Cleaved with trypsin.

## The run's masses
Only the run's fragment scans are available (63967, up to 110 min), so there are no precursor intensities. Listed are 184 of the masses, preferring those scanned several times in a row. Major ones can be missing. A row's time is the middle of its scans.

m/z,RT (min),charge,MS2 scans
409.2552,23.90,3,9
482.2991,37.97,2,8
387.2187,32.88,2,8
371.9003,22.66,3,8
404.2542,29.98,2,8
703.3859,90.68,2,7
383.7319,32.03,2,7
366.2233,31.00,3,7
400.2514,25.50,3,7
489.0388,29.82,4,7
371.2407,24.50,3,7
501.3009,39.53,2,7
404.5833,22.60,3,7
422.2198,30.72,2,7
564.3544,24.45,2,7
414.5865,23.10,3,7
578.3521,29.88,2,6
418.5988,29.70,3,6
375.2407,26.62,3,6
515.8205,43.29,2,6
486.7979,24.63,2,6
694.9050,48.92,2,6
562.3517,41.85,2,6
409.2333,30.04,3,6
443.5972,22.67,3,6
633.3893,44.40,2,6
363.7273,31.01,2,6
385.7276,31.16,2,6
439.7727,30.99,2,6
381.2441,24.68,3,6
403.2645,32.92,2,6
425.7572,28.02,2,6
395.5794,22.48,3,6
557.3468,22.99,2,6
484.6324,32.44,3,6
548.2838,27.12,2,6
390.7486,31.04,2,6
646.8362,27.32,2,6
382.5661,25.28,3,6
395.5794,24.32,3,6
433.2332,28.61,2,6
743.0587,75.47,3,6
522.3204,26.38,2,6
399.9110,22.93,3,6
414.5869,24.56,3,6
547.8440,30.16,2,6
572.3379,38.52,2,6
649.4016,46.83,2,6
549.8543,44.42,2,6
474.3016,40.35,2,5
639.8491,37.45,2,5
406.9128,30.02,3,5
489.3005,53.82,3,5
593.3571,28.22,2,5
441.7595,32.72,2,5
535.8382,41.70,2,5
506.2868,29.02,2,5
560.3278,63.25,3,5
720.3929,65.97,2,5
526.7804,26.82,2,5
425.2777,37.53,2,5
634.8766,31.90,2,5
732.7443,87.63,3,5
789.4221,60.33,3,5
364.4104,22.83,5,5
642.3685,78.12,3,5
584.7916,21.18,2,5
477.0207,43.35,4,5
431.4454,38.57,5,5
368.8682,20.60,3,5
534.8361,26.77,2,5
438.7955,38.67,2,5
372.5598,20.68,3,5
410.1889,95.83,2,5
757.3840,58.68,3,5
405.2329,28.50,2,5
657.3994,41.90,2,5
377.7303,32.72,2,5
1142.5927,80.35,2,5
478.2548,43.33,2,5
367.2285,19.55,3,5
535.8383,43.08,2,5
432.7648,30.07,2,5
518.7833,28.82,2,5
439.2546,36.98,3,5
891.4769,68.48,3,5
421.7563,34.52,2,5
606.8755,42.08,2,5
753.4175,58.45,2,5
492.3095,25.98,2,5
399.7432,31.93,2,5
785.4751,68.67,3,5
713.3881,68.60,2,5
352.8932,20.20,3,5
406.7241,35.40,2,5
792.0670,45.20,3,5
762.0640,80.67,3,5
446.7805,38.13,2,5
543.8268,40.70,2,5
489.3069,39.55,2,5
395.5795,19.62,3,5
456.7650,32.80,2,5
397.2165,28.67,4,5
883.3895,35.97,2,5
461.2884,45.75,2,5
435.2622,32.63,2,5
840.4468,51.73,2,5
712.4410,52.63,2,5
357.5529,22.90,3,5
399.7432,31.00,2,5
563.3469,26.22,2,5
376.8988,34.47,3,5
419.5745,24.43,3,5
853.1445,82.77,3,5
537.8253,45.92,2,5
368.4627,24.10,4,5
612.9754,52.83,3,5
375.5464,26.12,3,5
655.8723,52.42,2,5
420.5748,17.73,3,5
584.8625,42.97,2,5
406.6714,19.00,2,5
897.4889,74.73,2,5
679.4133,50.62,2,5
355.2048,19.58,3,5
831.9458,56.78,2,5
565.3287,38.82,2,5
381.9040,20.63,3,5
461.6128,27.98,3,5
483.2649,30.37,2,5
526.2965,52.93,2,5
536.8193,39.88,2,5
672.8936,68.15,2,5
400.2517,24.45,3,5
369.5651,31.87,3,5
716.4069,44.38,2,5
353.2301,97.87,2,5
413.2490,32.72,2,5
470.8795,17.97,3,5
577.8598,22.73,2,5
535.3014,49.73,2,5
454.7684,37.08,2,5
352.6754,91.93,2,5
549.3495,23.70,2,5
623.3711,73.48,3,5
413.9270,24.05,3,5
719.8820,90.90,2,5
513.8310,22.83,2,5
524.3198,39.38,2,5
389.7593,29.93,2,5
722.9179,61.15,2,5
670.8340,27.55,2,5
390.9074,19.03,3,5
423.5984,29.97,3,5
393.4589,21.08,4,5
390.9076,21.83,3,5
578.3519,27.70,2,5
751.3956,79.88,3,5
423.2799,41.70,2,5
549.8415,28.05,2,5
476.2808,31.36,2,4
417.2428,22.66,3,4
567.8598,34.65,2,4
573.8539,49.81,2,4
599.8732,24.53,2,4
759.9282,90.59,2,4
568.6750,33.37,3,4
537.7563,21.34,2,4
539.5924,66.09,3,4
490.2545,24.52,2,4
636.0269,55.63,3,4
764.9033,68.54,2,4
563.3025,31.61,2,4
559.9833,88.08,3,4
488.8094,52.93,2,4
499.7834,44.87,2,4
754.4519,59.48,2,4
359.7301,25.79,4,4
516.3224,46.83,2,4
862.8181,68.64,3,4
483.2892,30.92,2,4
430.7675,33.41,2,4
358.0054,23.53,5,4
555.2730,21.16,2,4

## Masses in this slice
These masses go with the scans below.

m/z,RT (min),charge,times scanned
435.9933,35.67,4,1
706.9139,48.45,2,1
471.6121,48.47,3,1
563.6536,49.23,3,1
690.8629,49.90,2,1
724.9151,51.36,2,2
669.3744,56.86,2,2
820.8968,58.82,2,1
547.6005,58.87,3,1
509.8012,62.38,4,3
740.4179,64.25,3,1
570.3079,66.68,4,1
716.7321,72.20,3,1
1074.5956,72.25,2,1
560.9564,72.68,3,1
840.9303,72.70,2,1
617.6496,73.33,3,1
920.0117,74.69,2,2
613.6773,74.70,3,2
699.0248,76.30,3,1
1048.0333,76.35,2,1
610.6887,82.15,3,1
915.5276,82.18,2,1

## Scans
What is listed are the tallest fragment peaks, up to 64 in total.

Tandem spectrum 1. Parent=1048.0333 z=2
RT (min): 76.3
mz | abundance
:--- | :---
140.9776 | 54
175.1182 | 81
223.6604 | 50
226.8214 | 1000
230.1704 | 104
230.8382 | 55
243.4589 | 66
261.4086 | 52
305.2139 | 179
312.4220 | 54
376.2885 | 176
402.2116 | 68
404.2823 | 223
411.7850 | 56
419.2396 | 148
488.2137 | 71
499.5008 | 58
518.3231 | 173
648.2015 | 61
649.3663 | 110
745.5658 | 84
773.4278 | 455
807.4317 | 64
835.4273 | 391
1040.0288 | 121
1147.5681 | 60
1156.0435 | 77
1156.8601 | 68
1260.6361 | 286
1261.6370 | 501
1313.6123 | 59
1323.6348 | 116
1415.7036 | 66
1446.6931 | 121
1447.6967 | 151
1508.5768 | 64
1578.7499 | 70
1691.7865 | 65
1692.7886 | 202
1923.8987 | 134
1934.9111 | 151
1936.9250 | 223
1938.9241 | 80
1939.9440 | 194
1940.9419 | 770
Fragment ions: y1 +R at 175.1182 | y3 +PF at 419.2396 | y7 at 773.4278 | y11 at 1260.6361 | y13 +GE at 1446.6931 | y15 +NM at 1691.7865 | b1 +(tmtpro)-V at 404.2823 | b2 +N at 518.3231 | b3 +M at 649.3663 | b5 +GE at 835.4273 | y3-NH3 at 402.2116 | a1 at 376.2885 | a5 at 807.4317 | int EPNF at 488.2137 | intact tag at 305.2139 | y13 iso1 at 1447.6967
Plausible peptides:
- (tmtpro)-VNMGEPNFEPSAVPFR: 90%

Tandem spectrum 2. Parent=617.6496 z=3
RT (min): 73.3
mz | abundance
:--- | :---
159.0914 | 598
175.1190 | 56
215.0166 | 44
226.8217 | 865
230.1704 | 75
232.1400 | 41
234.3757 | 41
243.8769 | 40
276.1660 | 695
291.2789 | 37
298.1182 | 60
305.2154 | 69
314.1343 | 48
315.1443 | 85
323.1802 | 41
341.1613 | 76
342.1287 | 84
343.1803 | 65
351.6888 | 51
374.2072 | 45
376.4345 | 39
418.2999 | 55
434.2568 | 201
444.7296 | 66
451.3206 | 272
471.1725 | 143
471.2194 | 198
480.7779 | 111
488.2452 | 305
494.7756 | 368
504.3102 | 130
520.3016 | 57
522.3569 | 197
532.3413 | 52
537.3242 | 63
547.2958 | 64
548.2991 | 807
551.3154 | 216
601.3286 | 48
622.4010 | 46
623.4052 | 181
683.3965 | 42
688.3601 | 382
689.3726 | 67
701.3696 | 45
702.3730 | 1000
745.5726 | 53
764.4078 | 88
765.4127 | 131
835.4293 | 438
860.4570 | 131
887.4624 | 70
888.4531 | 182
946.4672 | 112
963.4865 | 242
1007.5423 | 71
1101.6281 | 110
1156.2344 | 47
Fragment ions: y1 +R at 175.1190 | y2 +T at 276.1660 | y4 +PD at 488.2452 | y5 +I at 601.3286 | y6 +S at 688.3601 | y7 +F at 835.4293 | y8 +Q at 963.4865 | b1 +(tmtpro)-E at 434.2568 | b2 +N at 548.2991 | b4 +PG at 702.3730 | b5 +W at 888.4531 | y4-NH3 at 471.2194 | y8-NH3 at 946.4672 | a2 at 520.3016 | a5 at 860.4570 | int PDT at 314.1343 | int WQ at 315.1443 | int PGW at 341.1613 | immonium W at 159.0914 | intact tag at 305.2154
Plausible peptides:
- (tmtpro)-ENPGWQFSIPDTR: 99%

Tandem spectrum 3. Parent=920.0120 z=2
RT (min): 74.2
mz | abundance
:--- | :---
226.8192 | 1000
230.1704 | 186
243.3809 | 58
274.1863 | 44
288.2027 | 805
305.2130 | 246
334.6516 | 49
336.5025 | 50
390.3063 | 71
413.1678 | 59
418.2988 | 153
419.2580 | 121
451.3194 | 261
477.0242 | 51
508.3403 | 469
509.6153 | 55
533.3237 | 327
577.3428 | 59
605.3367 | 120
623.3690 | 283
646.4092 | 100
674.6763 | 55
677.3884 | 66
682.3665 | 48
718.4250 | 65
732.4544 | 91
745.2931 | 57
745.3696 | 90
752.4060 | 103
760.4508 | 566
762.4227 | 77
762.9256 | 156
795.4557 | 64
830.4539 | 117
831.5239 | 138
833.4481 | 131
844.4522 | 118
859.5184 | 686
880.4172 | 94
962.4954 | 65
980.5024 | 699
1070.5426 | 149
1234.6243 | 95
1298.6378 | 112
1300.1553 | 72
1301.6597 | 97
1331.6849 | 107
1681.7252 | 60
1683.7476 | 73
Fragment ions: y1 +K(tmtpro) at 451.3194 | y2 +G at 508.3403 | y3 +D at 623.3690 | y4 +E at 752.4060 | y6 +PM at 980.5024 | b1 +(tmtpro)-L at 418.2988 | b2 +D at 533.3237 | b3 +L at 646.4092 | b4 +N at 760.4508 | b5 +V at 859.5184 | b9 at 1331.6849 | y6-H2O at 962.4954 | a1 at 390.3063 | a4 at 732.4544 | a5 at 831.5239 | intact tag at 305.2130
Plausible peptides:
- (tmtpro)-LDLNVPMEDGK(tmtpro): 99%

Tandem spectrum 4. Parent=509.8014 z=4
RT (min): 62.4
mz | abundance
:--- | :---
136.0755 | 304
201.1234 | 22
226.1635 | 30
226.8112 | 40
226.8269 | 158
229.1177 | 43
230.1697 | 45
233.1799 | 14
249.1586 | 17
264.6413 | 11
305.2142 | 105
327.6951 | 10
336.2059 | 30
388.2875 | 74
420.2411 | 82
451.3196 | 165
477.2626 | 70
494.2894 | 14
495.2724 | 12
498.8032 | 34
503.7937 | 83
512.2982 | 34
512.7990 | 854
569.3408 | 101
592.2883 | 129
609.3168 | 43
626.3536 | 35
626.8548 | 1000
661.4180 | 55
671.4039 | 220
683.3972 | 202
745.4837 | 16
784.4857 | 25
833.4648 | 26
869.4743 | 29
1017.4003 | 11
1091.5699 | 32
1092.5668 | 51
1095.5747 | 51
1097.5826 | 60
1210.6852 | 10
Fragment ions: y1 +K(tmtpro) at 451.3196 | y1 2+ at 226.1635 | y3 +YG at 671.4039 | y3 2+ at 336.2059 | y4 +L at 784.4857 | b1 +(tmtpro)-D at 420.2411 | b2 +G at 477.2626 | b3 +N(deam) at 592.2883 | b4 2+ +K(tmtpro) at 512.7990 | b5 2+ +L at 569.3408 | b6 2+ +D at 626.8548 | b7 2+ +L at 683.3972 | y3-NH3 2+ at 327.6951 | b4-H2O 2+ at 503.7937 | int LD-CO at 201.1234 | int LD at 229.1177 | int N(deam)K(tmtpro)L at 661.4180 | immonium Y at 136.0755 | intact tag at 305.2142
Plausible peptides:
- (tmtpro)-DGN(deam)K(tmtpro)LDLYGK(tmtpro): 99%

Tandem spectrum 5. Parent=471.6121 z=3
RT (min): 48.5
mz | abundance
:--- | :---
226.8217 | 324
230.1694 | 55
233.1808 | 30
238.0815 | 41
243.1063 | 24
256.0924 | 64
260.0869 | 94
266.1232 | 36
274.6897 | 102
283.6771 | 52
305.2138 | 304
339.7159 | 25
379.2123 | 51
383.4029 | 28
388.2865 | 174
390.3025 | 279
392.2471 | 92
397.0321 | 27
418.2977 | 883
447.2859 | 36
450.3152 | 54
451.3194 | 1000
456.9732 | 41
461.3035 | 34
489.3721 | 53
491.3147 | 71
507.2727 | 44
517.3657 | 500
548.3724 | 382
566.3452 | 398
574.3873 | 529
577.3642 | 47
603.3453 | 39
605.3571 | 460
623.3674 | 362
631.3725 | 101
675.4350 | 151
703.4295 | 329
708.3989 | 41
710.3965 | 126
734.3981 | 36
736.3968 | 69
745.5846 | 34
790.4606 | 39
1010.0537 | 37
Fragment ions: y1 +K(tmtpro) at 451.3194 | y2 +D at 566.3452 | y2 2+ at 283.6771 | y3 +G at 623.3674 | y4 +S at 710.3965 | b1 +(tmtpro)-I at 418.2977 | b2 +V at 517.3657 | b3 +G at 574.3873 | b4 +E at 703.4295 | b5 +S at 790.4606 | y3-H2O at 605.3571 | a1 at 390.3025 | a2 at 489.3721 | a4 at 675.4350 | int SGD at 260.0869 | intact tag at 305.2138
Plausible peptides:
- (tmtpro)-IVGESGDK(tmtpro): 99%

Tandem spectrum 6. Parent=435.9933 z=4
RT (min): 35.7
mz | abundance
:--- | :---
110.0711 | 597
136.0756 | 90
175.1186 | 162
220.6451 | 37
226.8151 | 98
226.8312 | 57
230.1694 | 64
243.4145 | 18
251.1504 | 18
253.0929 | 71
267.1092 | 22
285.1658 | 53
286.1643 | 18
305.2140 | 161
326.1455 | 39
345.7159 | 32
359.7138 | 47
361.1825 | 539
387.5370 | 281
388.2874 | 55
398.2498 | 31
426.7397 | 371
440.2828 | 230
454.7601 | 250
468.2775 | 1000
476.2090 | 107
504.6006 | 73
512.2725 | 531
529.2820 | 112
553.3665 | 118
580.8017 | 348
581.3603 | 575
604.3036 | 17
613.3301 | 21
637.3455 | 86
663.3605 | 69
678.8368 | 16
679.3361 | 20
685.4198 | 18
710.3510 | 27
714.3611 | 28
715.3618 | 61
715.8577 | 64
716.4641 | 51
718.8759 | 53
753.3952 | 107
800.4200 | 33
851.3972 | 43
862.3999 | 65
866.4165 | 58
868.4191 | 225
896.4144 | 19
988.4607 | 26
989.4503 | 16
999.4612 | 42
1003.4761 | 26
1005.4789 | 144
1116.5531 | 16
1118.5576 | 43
Fragment ions: y1 +R at 175.1186 | y3 +GE at 361.1825 | y4 +D at 476.2090 | y5 2+ +K(tmtpro) at 454.7601 | y6 2+ +D at 512.2725 | y7 2+ +H at 580.8017 | y7 3+ at 387.5370 | y8 2+ +I at 637.3455 | b1 +(tmtpro)-Y at 468.2775 | b2 +I at 581.3603 | b3 2+ +H at 359.7138 | a1 at 440.2828 | a2 at 553.3665 | int IH at 251.1504 | int HD at 253.0929 | int DK(tmtpro)D at 663.3605 | int HDK(tmtpro)D at 800.4200 | immonium H at 110.0711 | immonium Y at 136.0756 | intact tag at 305.2140
Plausible peptides:
- (tmtpro)-YIHDK(tmtpro)DGER: 99%

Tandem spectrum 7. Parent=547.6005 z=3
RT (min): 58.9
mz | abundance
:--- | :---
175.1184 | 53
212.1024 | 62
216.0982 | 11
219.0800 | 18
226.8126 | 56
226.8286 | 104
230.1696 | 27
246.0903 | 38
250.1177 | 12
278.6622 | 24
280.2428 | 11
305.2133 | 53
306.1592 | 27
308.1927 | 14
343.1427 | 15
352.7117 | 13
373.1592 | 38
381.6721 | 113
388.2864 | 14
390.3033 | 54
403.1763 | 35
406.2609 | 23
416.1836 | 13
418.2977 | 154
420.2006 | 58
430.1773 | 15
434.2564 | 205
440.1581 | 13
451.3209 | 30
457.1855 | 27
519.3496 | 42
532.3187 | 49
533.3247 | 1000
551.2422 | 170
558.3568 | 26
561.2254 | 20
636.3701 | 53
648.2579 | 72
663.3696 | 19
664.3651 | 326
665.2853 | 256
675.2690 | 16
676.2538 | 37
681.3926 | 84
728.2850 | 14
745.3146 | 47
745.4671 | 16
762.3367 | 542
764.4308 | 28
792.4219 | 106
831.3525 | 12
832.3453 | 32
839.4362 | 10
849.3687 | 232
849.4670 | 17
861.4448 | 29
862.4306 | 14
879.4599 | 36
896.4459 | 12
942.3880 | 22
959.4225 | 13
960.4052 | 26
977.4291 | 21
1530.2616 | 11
Fragment ions: y1 +R at 175.1184 | y2 +M at 306.1592 | y3 +N at 420.2006 | y4 +M at 551.2422 | y5 +N at 665.2853 | y6 +P at 762.3367 | y6 2+ at 381.6721 | y7 +S at 849.3687 | y8 +Q at 977.4291 | b1 +(tmtpro)-I at 418.2977 | b2 +D at 533.3247 | b3 +M at 664.3651 | b4 +Q at 792.4219 | b5 +S at 879.4599 | y3-NH3 at 403.1763 | y5-NH3 at 648.2579 | y6-NH3 at 745.3146 | y6-NH3 2+ at 373.1592 | y7-H2O at 831.3525 | y7-NH3 at 832.3453 | y7-H2O 2+ at 416.1836 | y8-H2O at 959.4225 | y8-NH3 at 960.4052 | b5-H2O at 861.4448 | b5-NH3 at 862.4306 | a1 at 390.3033 | a3 at 636.3701 | a4 at 764.4308 | int PN at 212.1024 | int QS at 216.0982 | int NM at 246.0903 | int PNM at 343.1427 | int SPNM at 430.1773 | int PNMN at 457.1855 | intact tag at 305.2133
Plausible peptides:
- (tmtpro)-IDMQSPNMNMR: 99%

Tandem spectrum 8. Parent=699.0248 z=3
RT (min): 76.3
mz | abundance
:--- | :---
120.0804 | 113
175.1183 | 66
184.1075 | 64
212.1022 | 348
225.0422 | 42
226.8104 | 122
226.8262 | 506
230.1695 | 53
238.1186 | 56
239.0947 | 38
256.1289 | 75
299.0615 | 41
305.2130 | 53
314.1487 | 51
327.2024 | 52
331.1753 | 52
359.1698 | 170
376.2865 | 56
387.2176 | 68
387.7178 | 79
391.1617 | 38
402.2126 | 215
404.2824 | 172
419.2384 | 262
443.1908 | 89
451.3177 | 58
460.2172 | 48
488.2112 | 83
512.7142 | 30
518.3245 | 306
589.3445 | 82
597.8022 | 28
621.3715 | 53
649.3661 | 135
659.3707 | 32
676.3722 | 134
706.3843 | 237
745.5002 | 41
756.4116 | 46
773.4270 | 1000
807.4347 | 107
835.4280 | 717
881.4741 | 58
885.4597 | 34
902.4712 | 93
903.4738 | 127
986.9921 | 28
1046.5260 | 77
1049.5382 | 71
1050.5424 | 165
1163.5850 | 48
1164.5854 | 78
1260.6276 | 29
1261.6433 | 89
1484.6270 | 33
The same neutral mass as scan 1, at another charge and at about the same time. Recurring here: that scan's b1, b2, b3, b5, y1, y3, y7 and y11.
Fragment ions: y1 +R at 175.1183 | y3 +PF at 419.2384 | y5 +AV at 589.3445 | y6 +S at 676.3722 | y7 +P at 773.4270 | y7 2+ at 387.2176 | y8 +E at 902.4712 | y9 +F at 1049.5382 | y10 +N at 1163.5850 | y11 +P at 1260.6276 | b1 +(tmtpro)-V at 404.2824 | b2 +N at 518.3245 | b3 +M at 649.3661 | b4 +G at 706.3843 | b5 +E at 835.4280 | b7 +PN at 1046.5260 | y3-NH3 at 402.2126 | a1 at 376.2865 | a3 at 621.3715 | a5 at 807.4347 | int PN-CO at 184.1075 | int PN at 212.1022 | int PSA-H2O at 238.1186 | int PSA at 256.1289 | int PNF at 359.1698 | int NFE at 391.1617 | int EPNF at 488.2112 | immonium F at 120.0804 | intact tag at 305.2130
Plausible peptides:
- (tmtpro)-VNMGEPNFEPSAVPFR: 99%

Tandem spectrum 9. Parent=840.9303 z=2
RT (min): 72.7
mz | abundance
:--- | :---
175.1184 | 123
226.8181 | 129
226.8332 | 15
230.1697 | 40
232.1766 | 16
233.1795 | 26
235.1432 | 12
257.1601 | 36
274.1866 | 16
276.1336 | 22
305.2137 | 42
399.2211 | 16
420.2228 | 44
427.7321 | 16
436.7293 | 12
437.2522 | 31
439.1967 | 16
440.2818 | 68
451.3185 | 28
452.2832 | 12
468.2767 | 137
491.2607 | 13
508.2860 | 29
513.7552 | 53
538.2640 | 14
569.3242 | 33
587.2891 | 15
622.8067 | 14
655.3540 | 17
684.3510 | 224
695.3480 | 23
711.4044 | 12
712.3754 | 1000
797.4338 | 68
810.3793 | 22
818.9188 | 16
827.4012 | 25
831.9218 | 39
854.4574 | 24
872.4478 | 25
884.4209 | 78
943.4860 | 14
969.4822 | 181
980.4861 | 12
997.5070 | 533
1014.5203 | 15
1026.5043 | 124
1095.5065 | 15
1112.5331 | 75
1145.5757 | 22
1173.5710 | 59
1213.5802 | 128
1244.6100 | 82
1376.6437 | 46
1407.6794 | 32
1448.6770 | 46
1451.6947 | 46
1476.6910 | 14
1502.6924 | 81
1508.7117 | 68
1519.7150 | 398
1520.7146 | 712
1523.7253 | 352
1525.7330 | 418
Fragment ions: y1 +R at 175.1184 | y2 +V at 274.1866 | y3 +Y at 437.2522 | y4 +A at 508.2860 | y5 +F at 655.3540 | y6 +G at 712.3754 | y7 +D at 827.4012 | y8 +G at 884.4209 | y9 +L at 997.5070 | y10 +D at 1112.5331 | y11 +T at 1213.5802 | b1 +(tmtpro)-Y at 468.2767 | b2 +T at 569.3242 | b3 +D at 684.3510 | b4 +L at 797.4338 | b5 +G at 854.4574 | b6 +D at 969.4822 | b7 +G at 1026.5043 | b8 +F at 1173.5710 | b9 +A at 1244.6100 | b10 +Y at 1407.6794 | y2-NH3 at 257.1601 | y3-NH3 at 420.2228 | y4-NH3 at 491.2607 | y6-NH3 at 695.3480 | y7-NH3 at 810.3793 | y9-NH3 at 980.4861 | y10-NH3 at 1095.5065 | a1 at 440.2818 | a8 at 1145.5757 | prec-H2O 2+ at 831.9218 | int GFA at 276.1336 | int GFAY at 439.1967 | intact tag at 305.2137
Plausible peptides:
- (tmtpro)-YTDLGDGFAYVR: 99%
Likely interfering peptide: (tmtpro)-FYQEAAQSPVGTVEMEK(tmtpro) (3+, m/z 841.44): y1 at 451.3185 | y3 at 711.4044 | b4 at 872.4478 | b5 at 943.4860 | b6 at 1014.5203

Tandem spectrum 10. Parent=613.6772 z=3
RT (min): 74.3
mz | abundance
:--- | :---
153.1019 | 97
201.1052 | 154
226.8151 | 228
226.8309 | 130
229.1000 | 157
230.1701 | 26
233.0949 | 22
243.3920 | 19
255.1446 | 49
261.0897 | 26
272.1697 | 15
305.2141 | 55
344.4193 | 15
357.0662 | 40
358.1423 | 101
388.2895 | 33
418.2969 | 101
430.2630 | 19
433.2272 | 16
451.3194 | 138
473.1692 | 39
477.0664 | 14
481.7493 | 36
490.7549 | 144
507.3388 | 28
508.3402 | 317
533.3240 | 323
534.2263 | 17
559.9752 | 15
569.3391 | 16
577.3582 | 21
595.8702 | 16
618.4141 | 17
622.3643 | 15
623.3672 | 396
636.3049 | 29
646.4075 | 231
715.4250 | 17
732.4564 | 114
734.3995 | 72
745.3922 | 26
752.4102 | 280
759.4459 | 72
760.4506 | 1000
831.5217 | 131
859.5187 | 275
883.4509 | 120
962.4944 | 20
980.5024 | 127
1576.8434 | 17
Same neutral mass as scan 3, in a different charge state and at about the same time. The peaks in common include scan 3's b3, b4, b5, y1, y2, y3, y4 and y6.
Fragment ions: y1 +K(tmtpro) at 451.3194 | y2 +G at 508.3402 | y3 +D at 623.3672 | y4 +E at 752.4102 | y5 +M at 883.4509 | y6 +P at 980.5024 | y6 2+ at 490.7549 | b1 +(tmtpro)-L at 418.2969 | b2 +D at 533.3240 | b3 +L at 646.4075 | b4 +N at 760.4506 | b5 +V at 859.5187 | y4-H2O at 734.3995 | y5-H2O 2+ at 433.2272 | y6-H2O at 962.4944 | y6-H2O 2+ at 481.7493 | a3 at 618.4141 | a4 at 732.4564 | a5 at 831.5217 | int PM-CO at 201.1052 | int PM at 229.1000 | int ME-CO at 233.0949 | int ME at 261.0897 | int PME at 358.1423 | int PMED at 473.1692 | intact tag at 305.2141
Plausible peptides:
- (tmtpro)-LDLNVPMEDGK(tmtpro): 99%

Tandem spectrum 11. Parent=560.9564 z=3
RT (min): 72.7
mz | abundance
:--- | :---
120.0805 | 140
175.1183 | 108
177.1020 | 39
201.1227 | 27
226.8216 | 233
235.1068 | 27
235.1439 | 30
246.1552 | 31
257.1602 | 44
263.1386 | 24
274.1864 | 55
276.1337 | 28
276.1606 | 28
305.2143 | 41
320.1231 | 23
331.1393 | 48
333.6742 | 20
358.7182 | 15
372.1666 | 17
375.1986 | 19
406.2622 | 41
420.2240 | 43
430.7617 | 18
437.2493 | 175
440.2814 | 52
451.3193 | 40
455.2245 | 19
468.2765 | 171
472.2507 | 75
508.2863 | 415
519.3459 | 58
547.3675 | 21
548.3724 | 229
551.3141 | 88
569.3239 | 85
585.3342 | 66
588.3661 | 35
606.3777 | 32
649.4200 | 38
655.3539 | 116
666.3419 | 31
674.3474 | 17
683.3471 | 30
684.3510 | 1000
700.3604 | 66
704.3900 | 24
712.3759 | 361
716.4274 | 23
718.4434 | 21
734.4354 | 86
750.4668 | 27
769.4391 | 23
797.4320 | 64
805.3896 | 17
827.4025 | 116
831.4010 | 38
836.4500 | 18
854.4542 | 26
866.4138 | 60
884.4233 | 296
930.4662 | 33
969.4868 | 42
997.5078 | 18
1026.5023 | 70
The same neutral mass as scan 9, in a different charge state and at about the same time. Shared peaks include that scan's y2, y3, y4, y5, y6, y7, y8 and y9.
Fragment ions: y1 +R at 175.1183 | y2 +V at 274.1864 | y3 +Y at 437.2493 | y4 +A at 508.2863 | y5 +F at 655.3539 | y6 +G at 712.3759 | y7 +D at 827.4025 | y8 +G at 884.4233 | y9 +L at 997.5078 | b1 +(tmtpro)-Y at 468.2765 | b2 +T at 569.3239 | b3 +D at 684.3510 | b4 +L at 797.4320 | b5 +G at 854.4542 | b6 +D at 969.4868 | b7 +G at 1026.5023 | y2-NH3 at 257.1602 | y3-NH3 at 420.2240 | y8-H2O at 866.4138 | b2-H2O at 551.3141 | b3-H2O at 666.3419 | b5-H2O at 836.4500 | a1 at 440.2814 | a4 at 769.4391 | int AY at 235.1068 | int YV-CO at 235.1439 | int YV at 263.1386 | int GFA at 276.1337 | int DGF at 320.1231 | immonium F at 120.0805 | intact tag at 305.2143
Plausible peptides:
- (tmtpro)-YTDLGDGFAYVR: 99%

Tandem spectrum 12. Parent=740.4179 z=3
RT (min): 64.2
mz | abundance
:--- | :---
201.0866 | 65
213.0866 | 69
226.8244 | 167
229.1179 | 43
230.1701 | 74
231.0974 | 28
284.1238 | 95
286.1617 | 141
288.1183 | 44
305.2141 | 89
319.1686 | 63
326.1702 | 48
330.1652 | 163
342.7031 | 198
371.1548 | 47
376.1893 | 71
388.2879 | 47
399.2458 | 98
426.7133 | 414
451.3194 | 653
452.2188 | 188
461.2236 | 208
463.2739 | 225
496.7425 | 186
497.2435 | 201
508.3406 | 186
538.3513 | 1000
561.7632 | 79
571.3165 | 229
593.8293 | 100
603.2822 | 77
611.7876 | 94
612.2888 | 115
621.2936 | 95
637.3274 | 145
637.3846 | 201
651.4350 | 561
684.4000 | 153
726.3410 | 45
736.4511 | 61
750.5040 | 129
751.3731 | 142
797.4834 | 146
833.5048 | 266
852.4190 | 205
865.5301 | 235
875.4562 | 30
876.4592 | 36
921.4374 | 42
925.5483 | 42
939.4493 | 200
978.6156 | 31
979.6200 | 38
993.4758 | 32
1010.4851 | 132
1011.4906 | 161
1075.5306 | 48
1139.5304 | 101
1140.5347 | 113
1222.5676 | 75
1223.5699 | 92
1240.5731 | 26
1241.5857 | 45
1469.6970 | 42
Fragment ions: y1 +K(tmtpro) at 451.3194 | y2 +G at 508.3406 | y3 +E at 637.3846 | y4 +V at 736.4511 | y5 +P at 833.5048 | b2 +(tmtpro)-EH at 571.3165 | b2 2+ at 286.1617 | b3 +L at 684.4000 | b3 2+ at 342.7031 | b4 +I at 797.4834 | b4 2+ at 399.2458 | b5 +Q at 925.5483 | b5 2+ at 463.2739 | b8 2+ +FGG at 593.8293 | int EPV at 326.1702 | intact tag at 305.2141
Plausible peptides:
- (tmtpro)-EHLIQFGGAEPVEGK(tmtpro): 99%

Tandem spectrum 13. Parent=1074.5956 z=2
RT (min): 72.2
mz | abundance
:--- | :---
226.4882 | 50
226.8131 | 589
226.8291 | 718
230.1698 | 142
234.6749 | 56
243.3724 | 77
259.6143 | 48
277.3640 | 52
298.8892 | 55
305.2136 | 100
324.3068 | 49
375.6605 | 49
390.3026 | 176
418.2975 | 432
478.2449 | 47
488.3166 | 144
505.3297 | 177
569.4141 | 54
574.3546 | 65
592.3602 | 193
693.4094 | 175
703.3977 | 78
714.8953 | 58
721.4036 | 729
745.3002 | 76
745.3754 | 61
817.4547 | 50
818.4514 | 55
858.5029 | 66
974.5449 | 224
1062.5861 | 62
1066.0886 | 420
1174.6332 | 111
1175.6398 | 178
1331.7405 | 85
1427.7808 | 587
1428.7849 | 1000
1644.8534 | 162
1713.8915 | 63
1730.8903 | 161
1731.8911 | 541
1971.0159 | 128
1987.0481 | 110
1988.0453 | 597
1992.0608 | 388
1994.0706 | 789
Fragment ions: y4 at 488.3166 | y7 +QLE at 858.5029 | y10 +SQT at 1174.6332 | y13 +PGV at 1427.7808 | y16 +SSE at 1730.8903 | b1 +(tmtpro)-L at 418.2975 | b2 +S at 505.3297 | b3 +S at 592.3602 | b4 +E at 721.4036 | b5 +P at 818.4514 | b7 +GV at 974.5449 | b3-H2O at 574.3546 | b4-H2O at 703.3977 | a1 at 390.3026 | a4 at 693.4094 | prec-NH3 2+ at 1066.0886 | intact tag at 305.2136 | y13 iso1 at 1428.7849
Plausible peptides:
- (tmtpro)-LSSEPGVSQTQLEILSR: 99%

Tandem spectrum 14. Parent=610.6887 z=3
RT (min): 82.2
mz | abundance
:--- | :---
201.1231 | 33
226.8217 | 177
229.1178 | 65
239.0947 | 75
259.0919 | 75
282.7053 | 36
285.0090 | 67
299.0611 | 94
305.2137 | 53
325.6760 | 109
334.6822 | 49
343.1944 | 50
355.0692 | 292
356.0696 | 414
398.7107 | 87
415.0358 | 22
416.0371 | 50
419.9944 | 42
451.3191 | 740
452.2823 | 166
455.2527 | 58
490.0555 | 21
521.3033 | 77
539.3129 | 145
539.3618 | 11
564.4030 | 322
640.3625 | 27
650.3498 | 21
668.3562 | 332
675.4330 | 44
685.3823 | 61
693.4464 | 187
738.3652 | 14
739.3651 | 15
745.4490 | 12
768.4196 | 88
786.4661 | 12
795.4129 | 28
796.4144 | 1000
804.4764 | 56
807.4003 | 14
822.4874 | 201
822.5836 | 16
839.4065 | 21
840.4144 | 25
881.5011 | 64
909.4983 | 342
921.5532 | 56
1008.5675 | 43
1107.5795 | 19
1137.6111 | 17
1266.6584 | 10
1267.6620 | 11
Fragment ions: y1 +K(tmtpro) at 451.3191 | y2 +L at 564.4030 | y2 2+ at 282.7053 | y3 +E at 693.4464 | y4 +E at 822.4874 | y5 +V at 921.5532 | b1 +(tmtpro)-F at 452.2823 | b2 +S at 539.3129 | b3 +E at 668.3562 | b4 +Q at 796.4144 | b5 +I at 909.4983 | b6 +V at 1008.5675 | b7 +E at 1137.6111 | b8 +E at 1266.6584 | y3-H2O at 675.4330 | y4-H2O at 804.4764 | b2-H2O at 521.3033 | b3-H2O at 650.3498 | a3 at 640.3625 | a4 at 768.4196 | a5 at 881.5011 | int VE-CO at 201.1231 | int VE at 229.1178 | int EE at 259.0919 | intact tag at 305.2137 | b8 iso1 at 1267.6620
Plausible peptides:
- (tmtpro)-FSEQIVEELK(tmtpro): 99%

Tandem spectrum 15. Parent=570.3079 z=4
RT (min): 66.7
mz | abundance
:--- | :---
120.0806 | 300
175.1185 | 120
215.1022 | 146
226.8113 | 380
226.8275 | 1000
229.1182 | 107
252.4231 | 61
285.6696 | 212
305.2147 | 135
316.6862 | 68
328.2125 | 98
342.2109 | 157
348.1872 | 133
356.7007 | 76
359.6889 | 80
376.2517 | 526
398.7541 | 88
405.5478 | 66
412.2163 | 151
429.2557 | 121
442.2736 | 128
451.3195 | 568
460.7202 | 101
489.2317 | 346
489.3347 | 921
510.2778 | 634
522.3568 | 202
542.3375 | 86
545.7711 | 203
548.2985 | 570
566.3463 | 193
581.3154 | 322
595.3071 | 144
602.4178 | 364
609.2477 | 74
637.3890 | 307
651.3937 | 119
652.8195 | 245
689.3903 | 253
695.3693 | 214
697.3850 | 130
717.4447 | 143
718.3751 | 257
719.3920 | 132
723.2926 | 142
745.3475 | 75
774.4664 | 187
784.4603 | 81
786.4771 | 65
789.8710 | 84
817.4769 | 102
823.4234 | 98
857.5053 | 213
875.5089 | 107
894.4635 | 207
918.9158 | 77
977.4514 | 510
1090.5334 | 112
Fragment ions: y1 +R at 175.1185 | y4 +PHT at 510.2778 | y5 +A at 581.3154 | y6 +H at 718.3751 | y6 2+ at 359.6889 | y8 2+ +SD at 460.7202 | y9 +G at 977.4514 | y9 2+ at 489.2317 | y10 +I at 1090.5334 | y10 2+ at 545.7711 | y11 2+ +V at 595.3071 | y12 2+ +D at 652.8195 | b1 +(tmtpro)-A at 376.2517 | b2 +L at 489.3347 | b3 +L at 602.4178 | b4 +D at 717.4447 | b5 +G at 774.4664 | b6 +T at 875.5089 | b6-H2O at 857.5053 | int VD at 215.1022 | int LD at 229.1182 | intact tag at 305.2147
Plausible peptides:
- (tmtpro)-ALLDGTVDVIGSDHAPHTR: 99%

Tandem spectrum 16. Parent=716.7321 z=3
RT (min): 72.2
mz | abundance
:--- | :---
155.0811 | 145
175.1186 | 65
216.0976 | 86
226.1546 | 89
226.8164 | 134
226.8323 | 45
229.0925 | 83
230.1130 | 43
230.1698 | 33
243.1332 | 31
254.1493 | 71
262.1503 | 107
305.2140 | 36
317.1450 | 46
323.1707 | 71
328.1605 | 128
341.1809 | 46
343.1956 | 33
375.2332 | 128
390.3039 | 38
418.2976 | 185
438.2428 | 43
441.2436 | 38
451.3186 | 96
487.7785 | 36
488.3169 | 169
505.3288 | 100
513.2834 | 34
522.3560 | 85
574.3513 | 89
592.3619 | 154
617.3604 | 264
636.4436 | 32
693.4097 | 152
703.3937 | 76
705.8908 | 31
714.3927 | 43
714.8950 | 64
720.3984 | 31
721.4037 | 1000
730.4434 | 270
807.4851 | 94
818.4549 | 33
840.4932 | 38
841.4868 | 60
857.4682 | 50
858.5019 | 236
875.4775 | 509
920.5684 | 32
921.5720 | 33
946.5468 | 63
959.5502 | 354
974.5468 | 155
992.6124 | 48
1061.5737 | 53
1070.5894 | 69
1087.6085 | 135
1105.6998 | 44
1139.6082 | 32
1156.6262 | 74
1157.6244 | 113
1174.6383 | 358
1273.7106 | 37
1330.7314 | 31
The same neutral mass as scan 13, at another charge and at about the same time. Shared peaks include that scan's b2, b3, b4, b5, b7, y4, y7 and y10.
Fragment ions: y1 +R at 175.1186 | y2 +S at 262.1503 | y3 +L at 375.2332 | y4 +I at 488.3169 | y5 +E at 617.3604 | y6 +L at 730.4434 | y7 +Q at 858.5019 | y8 +T at 959.5502 | y9 +Q at 1087.6085 | y10 +S at 1174.6383 | y11 +V at 1273.7106 | y12 +G at 1330.7314 | y13 2+ +P at 714.3927 | b1 +(tmtpro)-L at 418.2976 | b2 +S at 505.3288 | b3 +S at 592.3619 | b4 +E at 721.4037 | b5 +P at 818.4549 | b6 +G at 875.4775 | b7 +V at 974.5468 | b8 +S at 1061.5737 | y7-H2O at 840.4932 | y9-NH3 at 1070.5894 | y10-H2O at 1156.6262 | b3-H2O at 574.3513 | b4-H2O at 703.3937 | b6-H2O at 857.4682 | a1 at 390.3039 | a4 at 693.4097 | a7 at 946.5468 | int PG at 155.0811 | int SQ at 216.0976 | int QT at 230.1130 | int LE at 243.1332 | int PGV at 254.1493 | int SQT at 317.1450 | int PGVS at 341.1809 | int TQL at 343.1956 | intact tag at 305.2140 | y13 2+ iso1 at 714.8950
Plausible peptides:
- (tmtpro)-LSSEPGVSQTQLEILSR: 99%

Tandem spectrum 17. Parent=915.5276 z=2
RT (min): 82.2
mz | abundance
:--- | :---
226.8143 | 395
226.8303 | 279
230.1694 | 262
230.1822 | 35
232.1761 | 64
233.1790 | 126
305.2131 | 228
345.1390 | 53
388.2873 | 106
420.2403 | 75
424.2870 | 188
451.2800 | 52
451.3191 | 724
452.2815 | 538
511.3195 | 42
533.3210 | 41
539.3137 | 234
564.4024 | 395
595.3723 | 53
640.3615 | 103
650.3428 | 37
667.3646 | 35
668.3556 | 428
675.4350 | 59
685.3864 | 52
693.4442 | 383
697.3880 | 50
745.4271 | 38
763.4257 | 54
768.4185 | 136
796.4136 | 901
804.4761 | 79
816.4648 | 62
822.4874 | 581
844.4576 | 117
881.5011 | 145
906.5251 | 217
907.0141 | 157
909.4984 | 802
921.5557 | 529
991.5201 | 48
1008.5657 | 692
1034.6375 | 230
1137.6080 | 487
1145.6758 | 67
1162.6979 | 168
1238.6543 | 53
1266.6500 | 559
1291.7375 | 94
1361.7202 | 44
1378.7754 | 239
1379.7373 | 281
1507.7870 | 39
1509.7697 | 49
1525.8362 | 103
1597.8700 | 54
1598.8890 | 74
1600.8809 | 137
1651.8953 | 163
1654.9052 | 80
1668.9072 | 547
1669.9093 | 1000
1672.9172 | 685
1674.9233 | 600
The same neutral mass as scan 14, in a different charge state and at about the same time. The peaks in common include that scan's b6, b7, b8, y1, y2, y3, y4 and y5.
Fragment ions: y1 +K(tmtpro) at 451.3191 | y2 +L at 564.4024 | y3 +E at 693.4442 | y4 +E at 822.4874 | y5 +V at 921.5557 | y6 +I at 1034.6375 | y7 +Q at 1162.6979 | y8 +E at 1291.7375 | y9 +S at 1378.7754 | b1 +(tmtpro)-F at 452.2815 | b2 +S at 539.3137 | b3 +E at 668.3556 | b4 +Q at 796.4136 | b5 +I at 909.4984 | b6 +V at 1008.5657 | b7 +E at 1137.6080 | b8 +E at 1266.6500 | b9 +L at 1379.7373 | y3-H2O at 675.4350 | y4-H2O at 804.4761 | y7-NH3 at 1145.6758 | b3-H2O at 650.3428 | b9-H2O at 1361.7202 | a1 at 424.2870 | a2 at 511.3195 | a3 at 640.3615 | a4 at 768.4185 | a5 at 881.5011 | a8 at 1238.6543 | prec-H2O 2+ at 906.5251 | prec-NH3 2+ at 907.0141 | int SEQ at 345.1390 | intact tag at 305.2131
Plausible peptides:
- (tmtpro)-FSEQIVEELK(tmtpro): 99%

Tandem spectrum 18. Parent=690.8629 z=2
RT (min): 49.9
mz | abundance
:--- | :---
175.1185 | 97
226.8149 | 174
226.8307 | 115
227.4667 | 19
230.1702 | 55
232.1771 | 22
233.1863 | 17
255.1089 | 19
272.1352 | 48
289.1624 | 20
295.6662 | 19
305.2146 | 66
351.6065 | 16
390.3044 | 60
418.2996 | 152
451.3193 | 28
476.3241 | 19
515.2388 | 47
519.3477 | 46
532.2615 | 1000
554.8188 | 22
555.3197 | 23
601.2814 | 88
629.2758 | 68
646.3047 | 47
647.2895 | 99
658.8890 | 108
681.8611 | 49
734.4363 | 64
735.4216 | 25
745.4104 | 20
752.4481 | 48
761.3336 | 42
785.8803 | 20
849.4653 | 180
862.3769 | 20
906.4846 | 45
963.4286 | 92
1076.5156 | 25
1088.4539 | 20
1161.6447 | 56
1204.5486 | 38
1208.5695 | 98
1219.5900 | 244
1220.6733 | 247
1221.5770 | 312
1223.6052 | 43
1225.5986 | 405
Fragment ions: y1 +R at 175.1185 | y2 +N at 289.1624 | y4 +GW at 532.2615 | y5 +N(deam) at 647.2895 | y6 +N at 761.3336 | y7 +T at 862.3769 | y8 +T at 963.4286 | b1 +(tmtpro)-I at 418.2996 | b2 +T at 519.3477 | b4 +TN at 734.4363 | b5 +N(deam) at 849.4653 | b6 +G at 906.4846 | y2-NH3 at 272.1352 | y4-NH3 at 515.2388 | a1 at 390.3044 | prec-H2O 2+ at 681.8611 | intact tag at 305.2146
Plausible peptides:
- (tmtpro)-ITTNN(deam)GWNR: 98%

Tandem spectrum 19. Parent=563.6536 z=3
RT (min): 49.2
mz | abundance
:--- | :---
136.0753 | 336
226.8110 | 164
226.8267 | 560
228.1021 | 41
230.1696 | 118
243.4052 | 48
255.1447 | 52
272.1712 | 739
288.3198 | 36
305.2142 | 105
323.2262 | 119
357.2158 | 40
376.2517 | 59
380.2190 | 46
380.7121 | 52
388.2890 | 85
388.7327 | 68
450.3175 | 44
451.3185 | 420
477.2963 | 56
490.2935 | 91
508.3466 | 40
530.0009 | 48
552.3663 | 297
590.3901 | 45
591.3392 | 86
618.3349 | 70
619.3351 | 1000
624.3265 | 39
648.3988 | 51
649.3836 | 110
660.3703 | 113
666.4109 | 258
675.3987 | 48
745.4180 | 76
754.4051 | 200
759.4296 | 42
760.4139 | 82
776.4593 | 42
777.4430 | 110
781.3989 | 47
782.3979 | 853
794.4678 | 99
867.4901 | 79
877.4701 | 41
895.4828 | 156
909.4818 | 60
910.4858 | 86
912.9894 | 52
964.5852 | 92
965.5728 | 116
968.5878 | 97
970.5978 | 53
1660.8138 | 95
Fragment ions: y1 +K(tmtpro) at 451.3185 | y2 +T at 552.3663 | y3 +N at 666.4109 | y4 +Q at 794.4678 | b1 +(tmtpro)-A at 376.2517 | b3 +GG at 490.2935 | b4 +E at 619.3351 | b5 +Y at 782.3979 | b6 +L at 895.4828 | y3-H2O at 648.3988 | y3-NH3 at 649.3836 | y4-H2O at 776.4593 | y4-NH3 at 777.4430 | y4-H2O 2+ at 388.7327 | b6-H2O at 877.4701 | a4 at 591.3392 | a5 at 754.4051 | a6 at 867.4901 | immonium Y at 136.0753 | intact tag at 305.2142
Plausible peptides:
- (tmtpro)-AGGEYLQNTK(tmtpro): 99%

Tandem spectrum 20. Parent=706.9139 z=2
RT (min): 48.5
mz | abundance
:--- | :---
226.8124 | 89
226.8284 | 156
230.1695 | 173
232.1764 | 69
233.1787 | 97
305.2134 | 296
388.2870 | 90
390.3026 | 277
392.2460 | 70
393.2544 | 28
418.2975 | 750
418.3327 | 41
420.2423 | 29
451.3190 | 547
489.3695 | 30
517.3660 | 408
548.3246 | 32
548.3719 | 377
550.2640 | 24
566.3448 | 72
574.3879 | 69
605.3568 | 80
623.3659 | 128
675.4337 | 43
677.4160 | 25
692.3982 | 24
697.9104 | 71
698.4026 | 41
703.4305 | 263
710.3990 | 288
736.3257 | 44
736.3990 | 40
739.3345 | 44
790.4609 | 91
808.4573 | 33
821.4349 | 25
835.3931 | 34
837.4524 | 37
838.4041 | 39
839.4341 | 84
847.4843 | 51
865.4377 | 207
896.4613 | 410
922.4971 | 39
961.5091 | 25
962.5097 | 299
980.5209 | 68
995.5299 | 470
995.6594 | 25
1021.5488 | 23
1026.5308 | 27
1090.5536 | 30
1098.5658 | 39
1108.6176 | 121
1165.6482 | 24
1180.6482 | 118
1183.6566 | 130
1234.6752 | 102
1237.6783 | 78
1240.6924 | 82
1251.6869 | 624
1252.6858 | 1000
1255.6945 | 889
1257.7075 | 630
Same neutral mass as scan 5, in a different charge state and at about the same time. Shared peaks include scan 5's b2, b3, b4, b5, y1, y2, y3 and y4.
Fragment ions: y1 +K(tmtpro) at 451.3190 | y2 +D at 566.3448 | y3 +G at 623.3659 | y4 +S at 710.3990 | y5 +E at 839.4341 | y6 +G at 896.4613 | y7 +V at 995.5299 | b1 +(tmtpro)-I at 418.2975 | b2 +V at 517.3660 | b3 +G at 574.3879 | b4 +E at 703.4305 | b5 +S at 790.4609 | b6 +G at 847.4843 | b7 +D at 962.5097 | y3-H2O at 605.3568 | y5-H2O at 821.4349 | a1 at 390.3026 | a2 at 489.3695 | a4 at 675.4337 | prec-H2O 2+ at 697.9104 | prec-NH3 2+ at 698.4026 | intact tag at 305.2134
Plausible peptides:
- (tmtpro)-IVGESGDK(tmtpro): 99%
Likely interfering peptide: (tmtpro)-SVNMEPK(tmtpro) (2+, m/z 706.91): y2 at 548.3719 | y3 at 677.4160 | b4 at 736.3990 | y4 at 808.4573 | b5 at 865.4377 | y5 at 922.4971

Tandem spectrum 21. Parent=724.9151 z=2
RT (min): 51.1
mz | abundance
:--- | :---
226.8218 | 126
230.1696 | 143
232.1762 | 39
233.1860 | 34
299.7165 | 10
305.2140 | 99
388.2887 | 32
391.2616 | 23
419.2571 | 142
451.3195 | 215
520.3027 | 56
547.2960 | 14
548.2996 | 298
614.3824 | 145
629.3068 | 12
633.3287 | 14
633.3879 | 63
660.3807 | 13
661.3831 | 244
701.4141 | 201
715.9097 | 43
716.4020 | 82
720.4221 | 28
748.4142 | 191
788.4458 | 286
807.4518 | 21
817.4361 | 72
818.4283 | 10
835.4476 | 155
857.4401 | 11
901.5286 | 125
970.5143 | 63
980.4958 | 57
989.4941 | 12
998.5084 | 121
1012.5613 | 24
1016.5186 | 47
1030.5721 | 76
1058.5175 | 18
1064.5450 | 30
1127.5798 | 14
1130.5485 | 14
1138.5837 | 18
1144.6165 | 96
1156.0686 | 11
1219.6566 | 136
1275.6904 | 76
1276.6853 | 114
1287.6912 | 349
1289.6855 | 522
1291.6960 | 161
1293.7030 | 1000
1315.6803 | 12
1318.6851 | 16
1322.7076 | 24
Fragment ions: y1 +K(tmtpro) at 451.3195 | y2 +Y at 614.3824 | y3 +S at 701.4141 | y4 +S at 788.4458 | y5 +L at 901.5286 | y6 +E at 1030.5721 | b1 +(tmtpro)-N at 419.2571 | b2 +E at 548.2996 | b3 +L at 661.3831 | b4 +S at 748.4142 | b5 +S at 835.4476 | b6 +Y at 998.5084 | y6-H2O at 1012.5613 | b5-H2O at 817.4361 | b6-H2O at 980.4958 | a1 at 391.2616 | a2 at 520.3027 | a3 at 633.3879 | a4 at 720.4221 | a5 at 807.4518 | a6 at 970.5143 | prec-H2O 2+ at 715.9097 | prec-NH3 2+ at 716.4020 | intact tag at 305.2140
Plausible peptides:
- (tmtpro)-NELSSYK(tmtpro): 99%

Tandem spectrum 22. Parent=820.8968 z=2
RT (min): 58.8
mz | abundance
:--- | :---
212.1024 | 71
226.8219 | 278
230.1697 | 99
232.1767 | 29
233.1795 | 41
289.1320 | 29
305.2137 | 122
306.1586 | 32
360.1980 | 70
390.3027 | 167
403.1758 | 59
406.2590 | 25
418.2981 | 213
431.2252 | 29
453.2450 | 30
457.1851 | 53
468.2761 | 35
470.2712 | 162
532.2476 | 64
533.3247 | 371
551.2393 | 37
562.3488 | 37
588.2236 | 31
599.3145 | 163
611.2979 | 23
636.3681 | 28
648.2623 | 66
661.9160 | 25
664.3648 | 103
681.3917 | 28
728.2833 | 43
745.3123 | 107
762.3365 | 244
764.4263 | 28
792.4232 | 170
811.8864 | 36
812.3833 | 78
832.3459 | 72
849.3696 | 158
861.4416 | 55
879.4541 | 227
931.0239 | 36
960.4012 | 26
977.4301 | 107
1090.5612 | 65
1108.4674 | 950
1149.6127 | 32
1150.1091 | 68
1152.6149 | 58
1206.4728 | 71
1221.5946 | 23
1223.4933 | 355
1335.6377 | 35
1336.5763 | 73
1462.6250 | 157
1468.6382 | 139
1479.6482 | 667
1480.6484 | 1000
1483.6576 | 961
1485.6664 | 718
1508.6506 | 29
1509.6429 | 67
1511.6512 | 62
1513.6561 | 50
Same neutral mass as scan 7, at another charge and at about the same time. The peaks in common include that scan's b3, b4, b5, y2, y4, y6, y7 and y8.
Fragment ions: y2 +MR at 306.1586 | y4 +MN at 551.2393 | y6 +PN at 762.3365 | y7 +S at 849.3696 | y8 +Q at 977.4301 | y9 +M at 1108.4674 | y10 +D at 1223.4933 | b1 +(tmtpro)-I at 418.2981 | b2 +D at 533.3247 | b3 +M at 664.3648 | b4 +Q at 792.4232 | b5 +S at 879.4541 | b8 +PNM at 1221.5946 | b9 +N at 1335.6377 | y2-NH3 at 289.1320 | y3-NH3 at 403.1758 | y5-NH3 at 648.2623 | y6-NH3 at 745.3123 | y7-NH3 at 832.3459 | y8-NH3 at 960.4012 | y10-NH3 at 1206.4728 | b5-H2O at 861.4416 | a1 at 390.3027 | a3 at 636.3681 | a4 at 764.4263 | prec-H2O 2+ at 811.8864 | prec-NH3 2+ at 812.3833 | int PN at 212.1024 | int PNMN at 457.1851 | int PNMNM at 588.2236 | intact tag at 305.2137
Plausible peptides:
- (tmtpro)-IDMQSPNMNMR: 99%

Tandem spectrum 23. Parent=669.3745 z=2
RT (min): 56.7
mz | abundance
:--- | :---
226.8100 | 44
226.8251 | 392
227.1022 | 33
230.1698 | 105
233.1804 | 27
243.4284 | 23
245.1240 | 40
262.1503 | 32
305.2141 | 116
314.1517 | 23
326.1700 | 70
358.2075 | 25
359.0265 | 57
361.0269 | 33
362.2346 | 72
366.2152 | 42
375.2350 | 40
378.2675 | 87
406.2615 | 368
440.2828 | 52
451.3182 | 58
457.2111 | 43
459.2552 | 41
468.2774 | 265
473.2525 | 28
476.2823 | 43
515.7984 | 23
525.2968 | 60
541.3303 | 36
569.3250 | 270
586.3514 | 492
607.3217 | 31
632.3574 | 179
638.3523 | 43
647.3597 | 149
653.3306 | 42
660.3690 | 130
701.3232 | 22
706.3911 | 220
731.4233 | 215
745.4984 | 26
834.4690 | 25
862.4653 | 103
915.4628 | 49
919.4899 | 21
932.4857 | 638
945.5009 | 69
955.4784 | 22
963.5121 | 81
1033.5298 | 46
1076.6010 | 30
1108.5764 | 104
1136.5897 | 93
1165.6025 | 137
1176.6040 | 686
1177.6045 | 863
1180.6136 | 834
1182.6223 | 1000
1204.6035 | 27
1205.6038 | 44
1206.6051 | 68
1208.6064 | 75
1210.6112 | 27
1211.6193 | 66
Fragment ions: y2 +SR at 262.1503 | y3 +L at 375.2350 | y4 +T at 476.2823 | y5 +M at 607.3217 | y6 +V at 706.3911 | y8 +PE at 932.4857 | b1 +(tmtpro)-T at 406.2615 | b3 +PE at 632.3574 | b4 +V at 731.4233 | b5 +M at 862.4653 | b6 +T at 963.5121 | b7 +L at 1076.6010 | y2-NH3 at 245.1240 | y3-NH3 at 358.2075 | y4-NH3 at 459.2552 | y8-NH3 at 915.4628 | b6-H2O at 945.5009 | a1 at 378.2675 | a5 at 834.4690 | prec-H2O 2+ at 660.3690 | int PEV at 326.1700 | int PEVM at 457.2111 | intact tag at 305.2141
Plausible peptides:
- (tmtpro)-TPEVMTLSR: 99%

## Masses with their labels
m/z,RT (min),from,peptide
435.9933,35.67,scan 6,(tmtpro)-YIHDK(tmtpro)DGER
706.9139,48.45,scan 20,(tmtpro)-IVGESGDK(tmtpro)
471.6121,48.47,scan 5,(tmtpro)-IVGESGDK(tmtpro)
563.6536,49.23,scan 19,(tmtpro)-AGGEYLQNTK(tmtpro)
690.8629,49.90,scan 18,(tmtpro)-ITTNN(deam)GWNR
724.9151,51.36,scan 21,(tmtpro)-NELSSYK(tmtpro)
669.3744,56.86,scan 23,(tmtpro)-TPEVMTLSR
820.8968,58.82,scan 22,(tmtpro)-IDMQSPNMNMR
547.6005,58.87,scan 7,(tmtpro)-IDMQSPNMNMR
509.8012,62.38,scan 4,(tmtpro)-DGN(deam)K(tmtpro)LDLYGK(tmtpro)
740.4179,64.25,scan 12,(tmtpro)-EHLIQFGGAEPVEGK(tmtpro)
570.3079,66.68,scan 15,(tmtpro)-ALLDGTVDVIGSDHAPHTR
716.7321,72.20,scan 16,(tmtpro)-LSSEPGVSQTQLEILSR
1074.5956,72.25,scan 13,(tmtpro)-LSSEPGVSQTQLEILSR
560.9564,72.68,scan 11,(tmtpro)-YTDLGDGFAYVR
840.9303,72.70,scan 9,(tmtpro)-YTDLGDGFAYVR
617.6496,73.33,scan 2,(tmtpro)-ENPGWQFSIPDTR
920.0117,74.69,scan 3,(tmtpro)-LDLNVPMEDGK(tmtpro)
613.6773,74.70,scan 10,(tmtpro)-LDLNVPMEDGK(tmtpro)
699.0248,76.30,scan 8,(tmtpro)-VNMGEPNFEPSAVPFR
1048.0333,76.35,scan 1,(tmtpro)-VNMGEPNFEPSAVPFR
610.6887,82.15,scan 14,(tmtpro)-FSEQIVEELK(tmtpro)
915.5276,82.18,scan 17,(tmtpro)-FSEQIVEELK(tmtpro)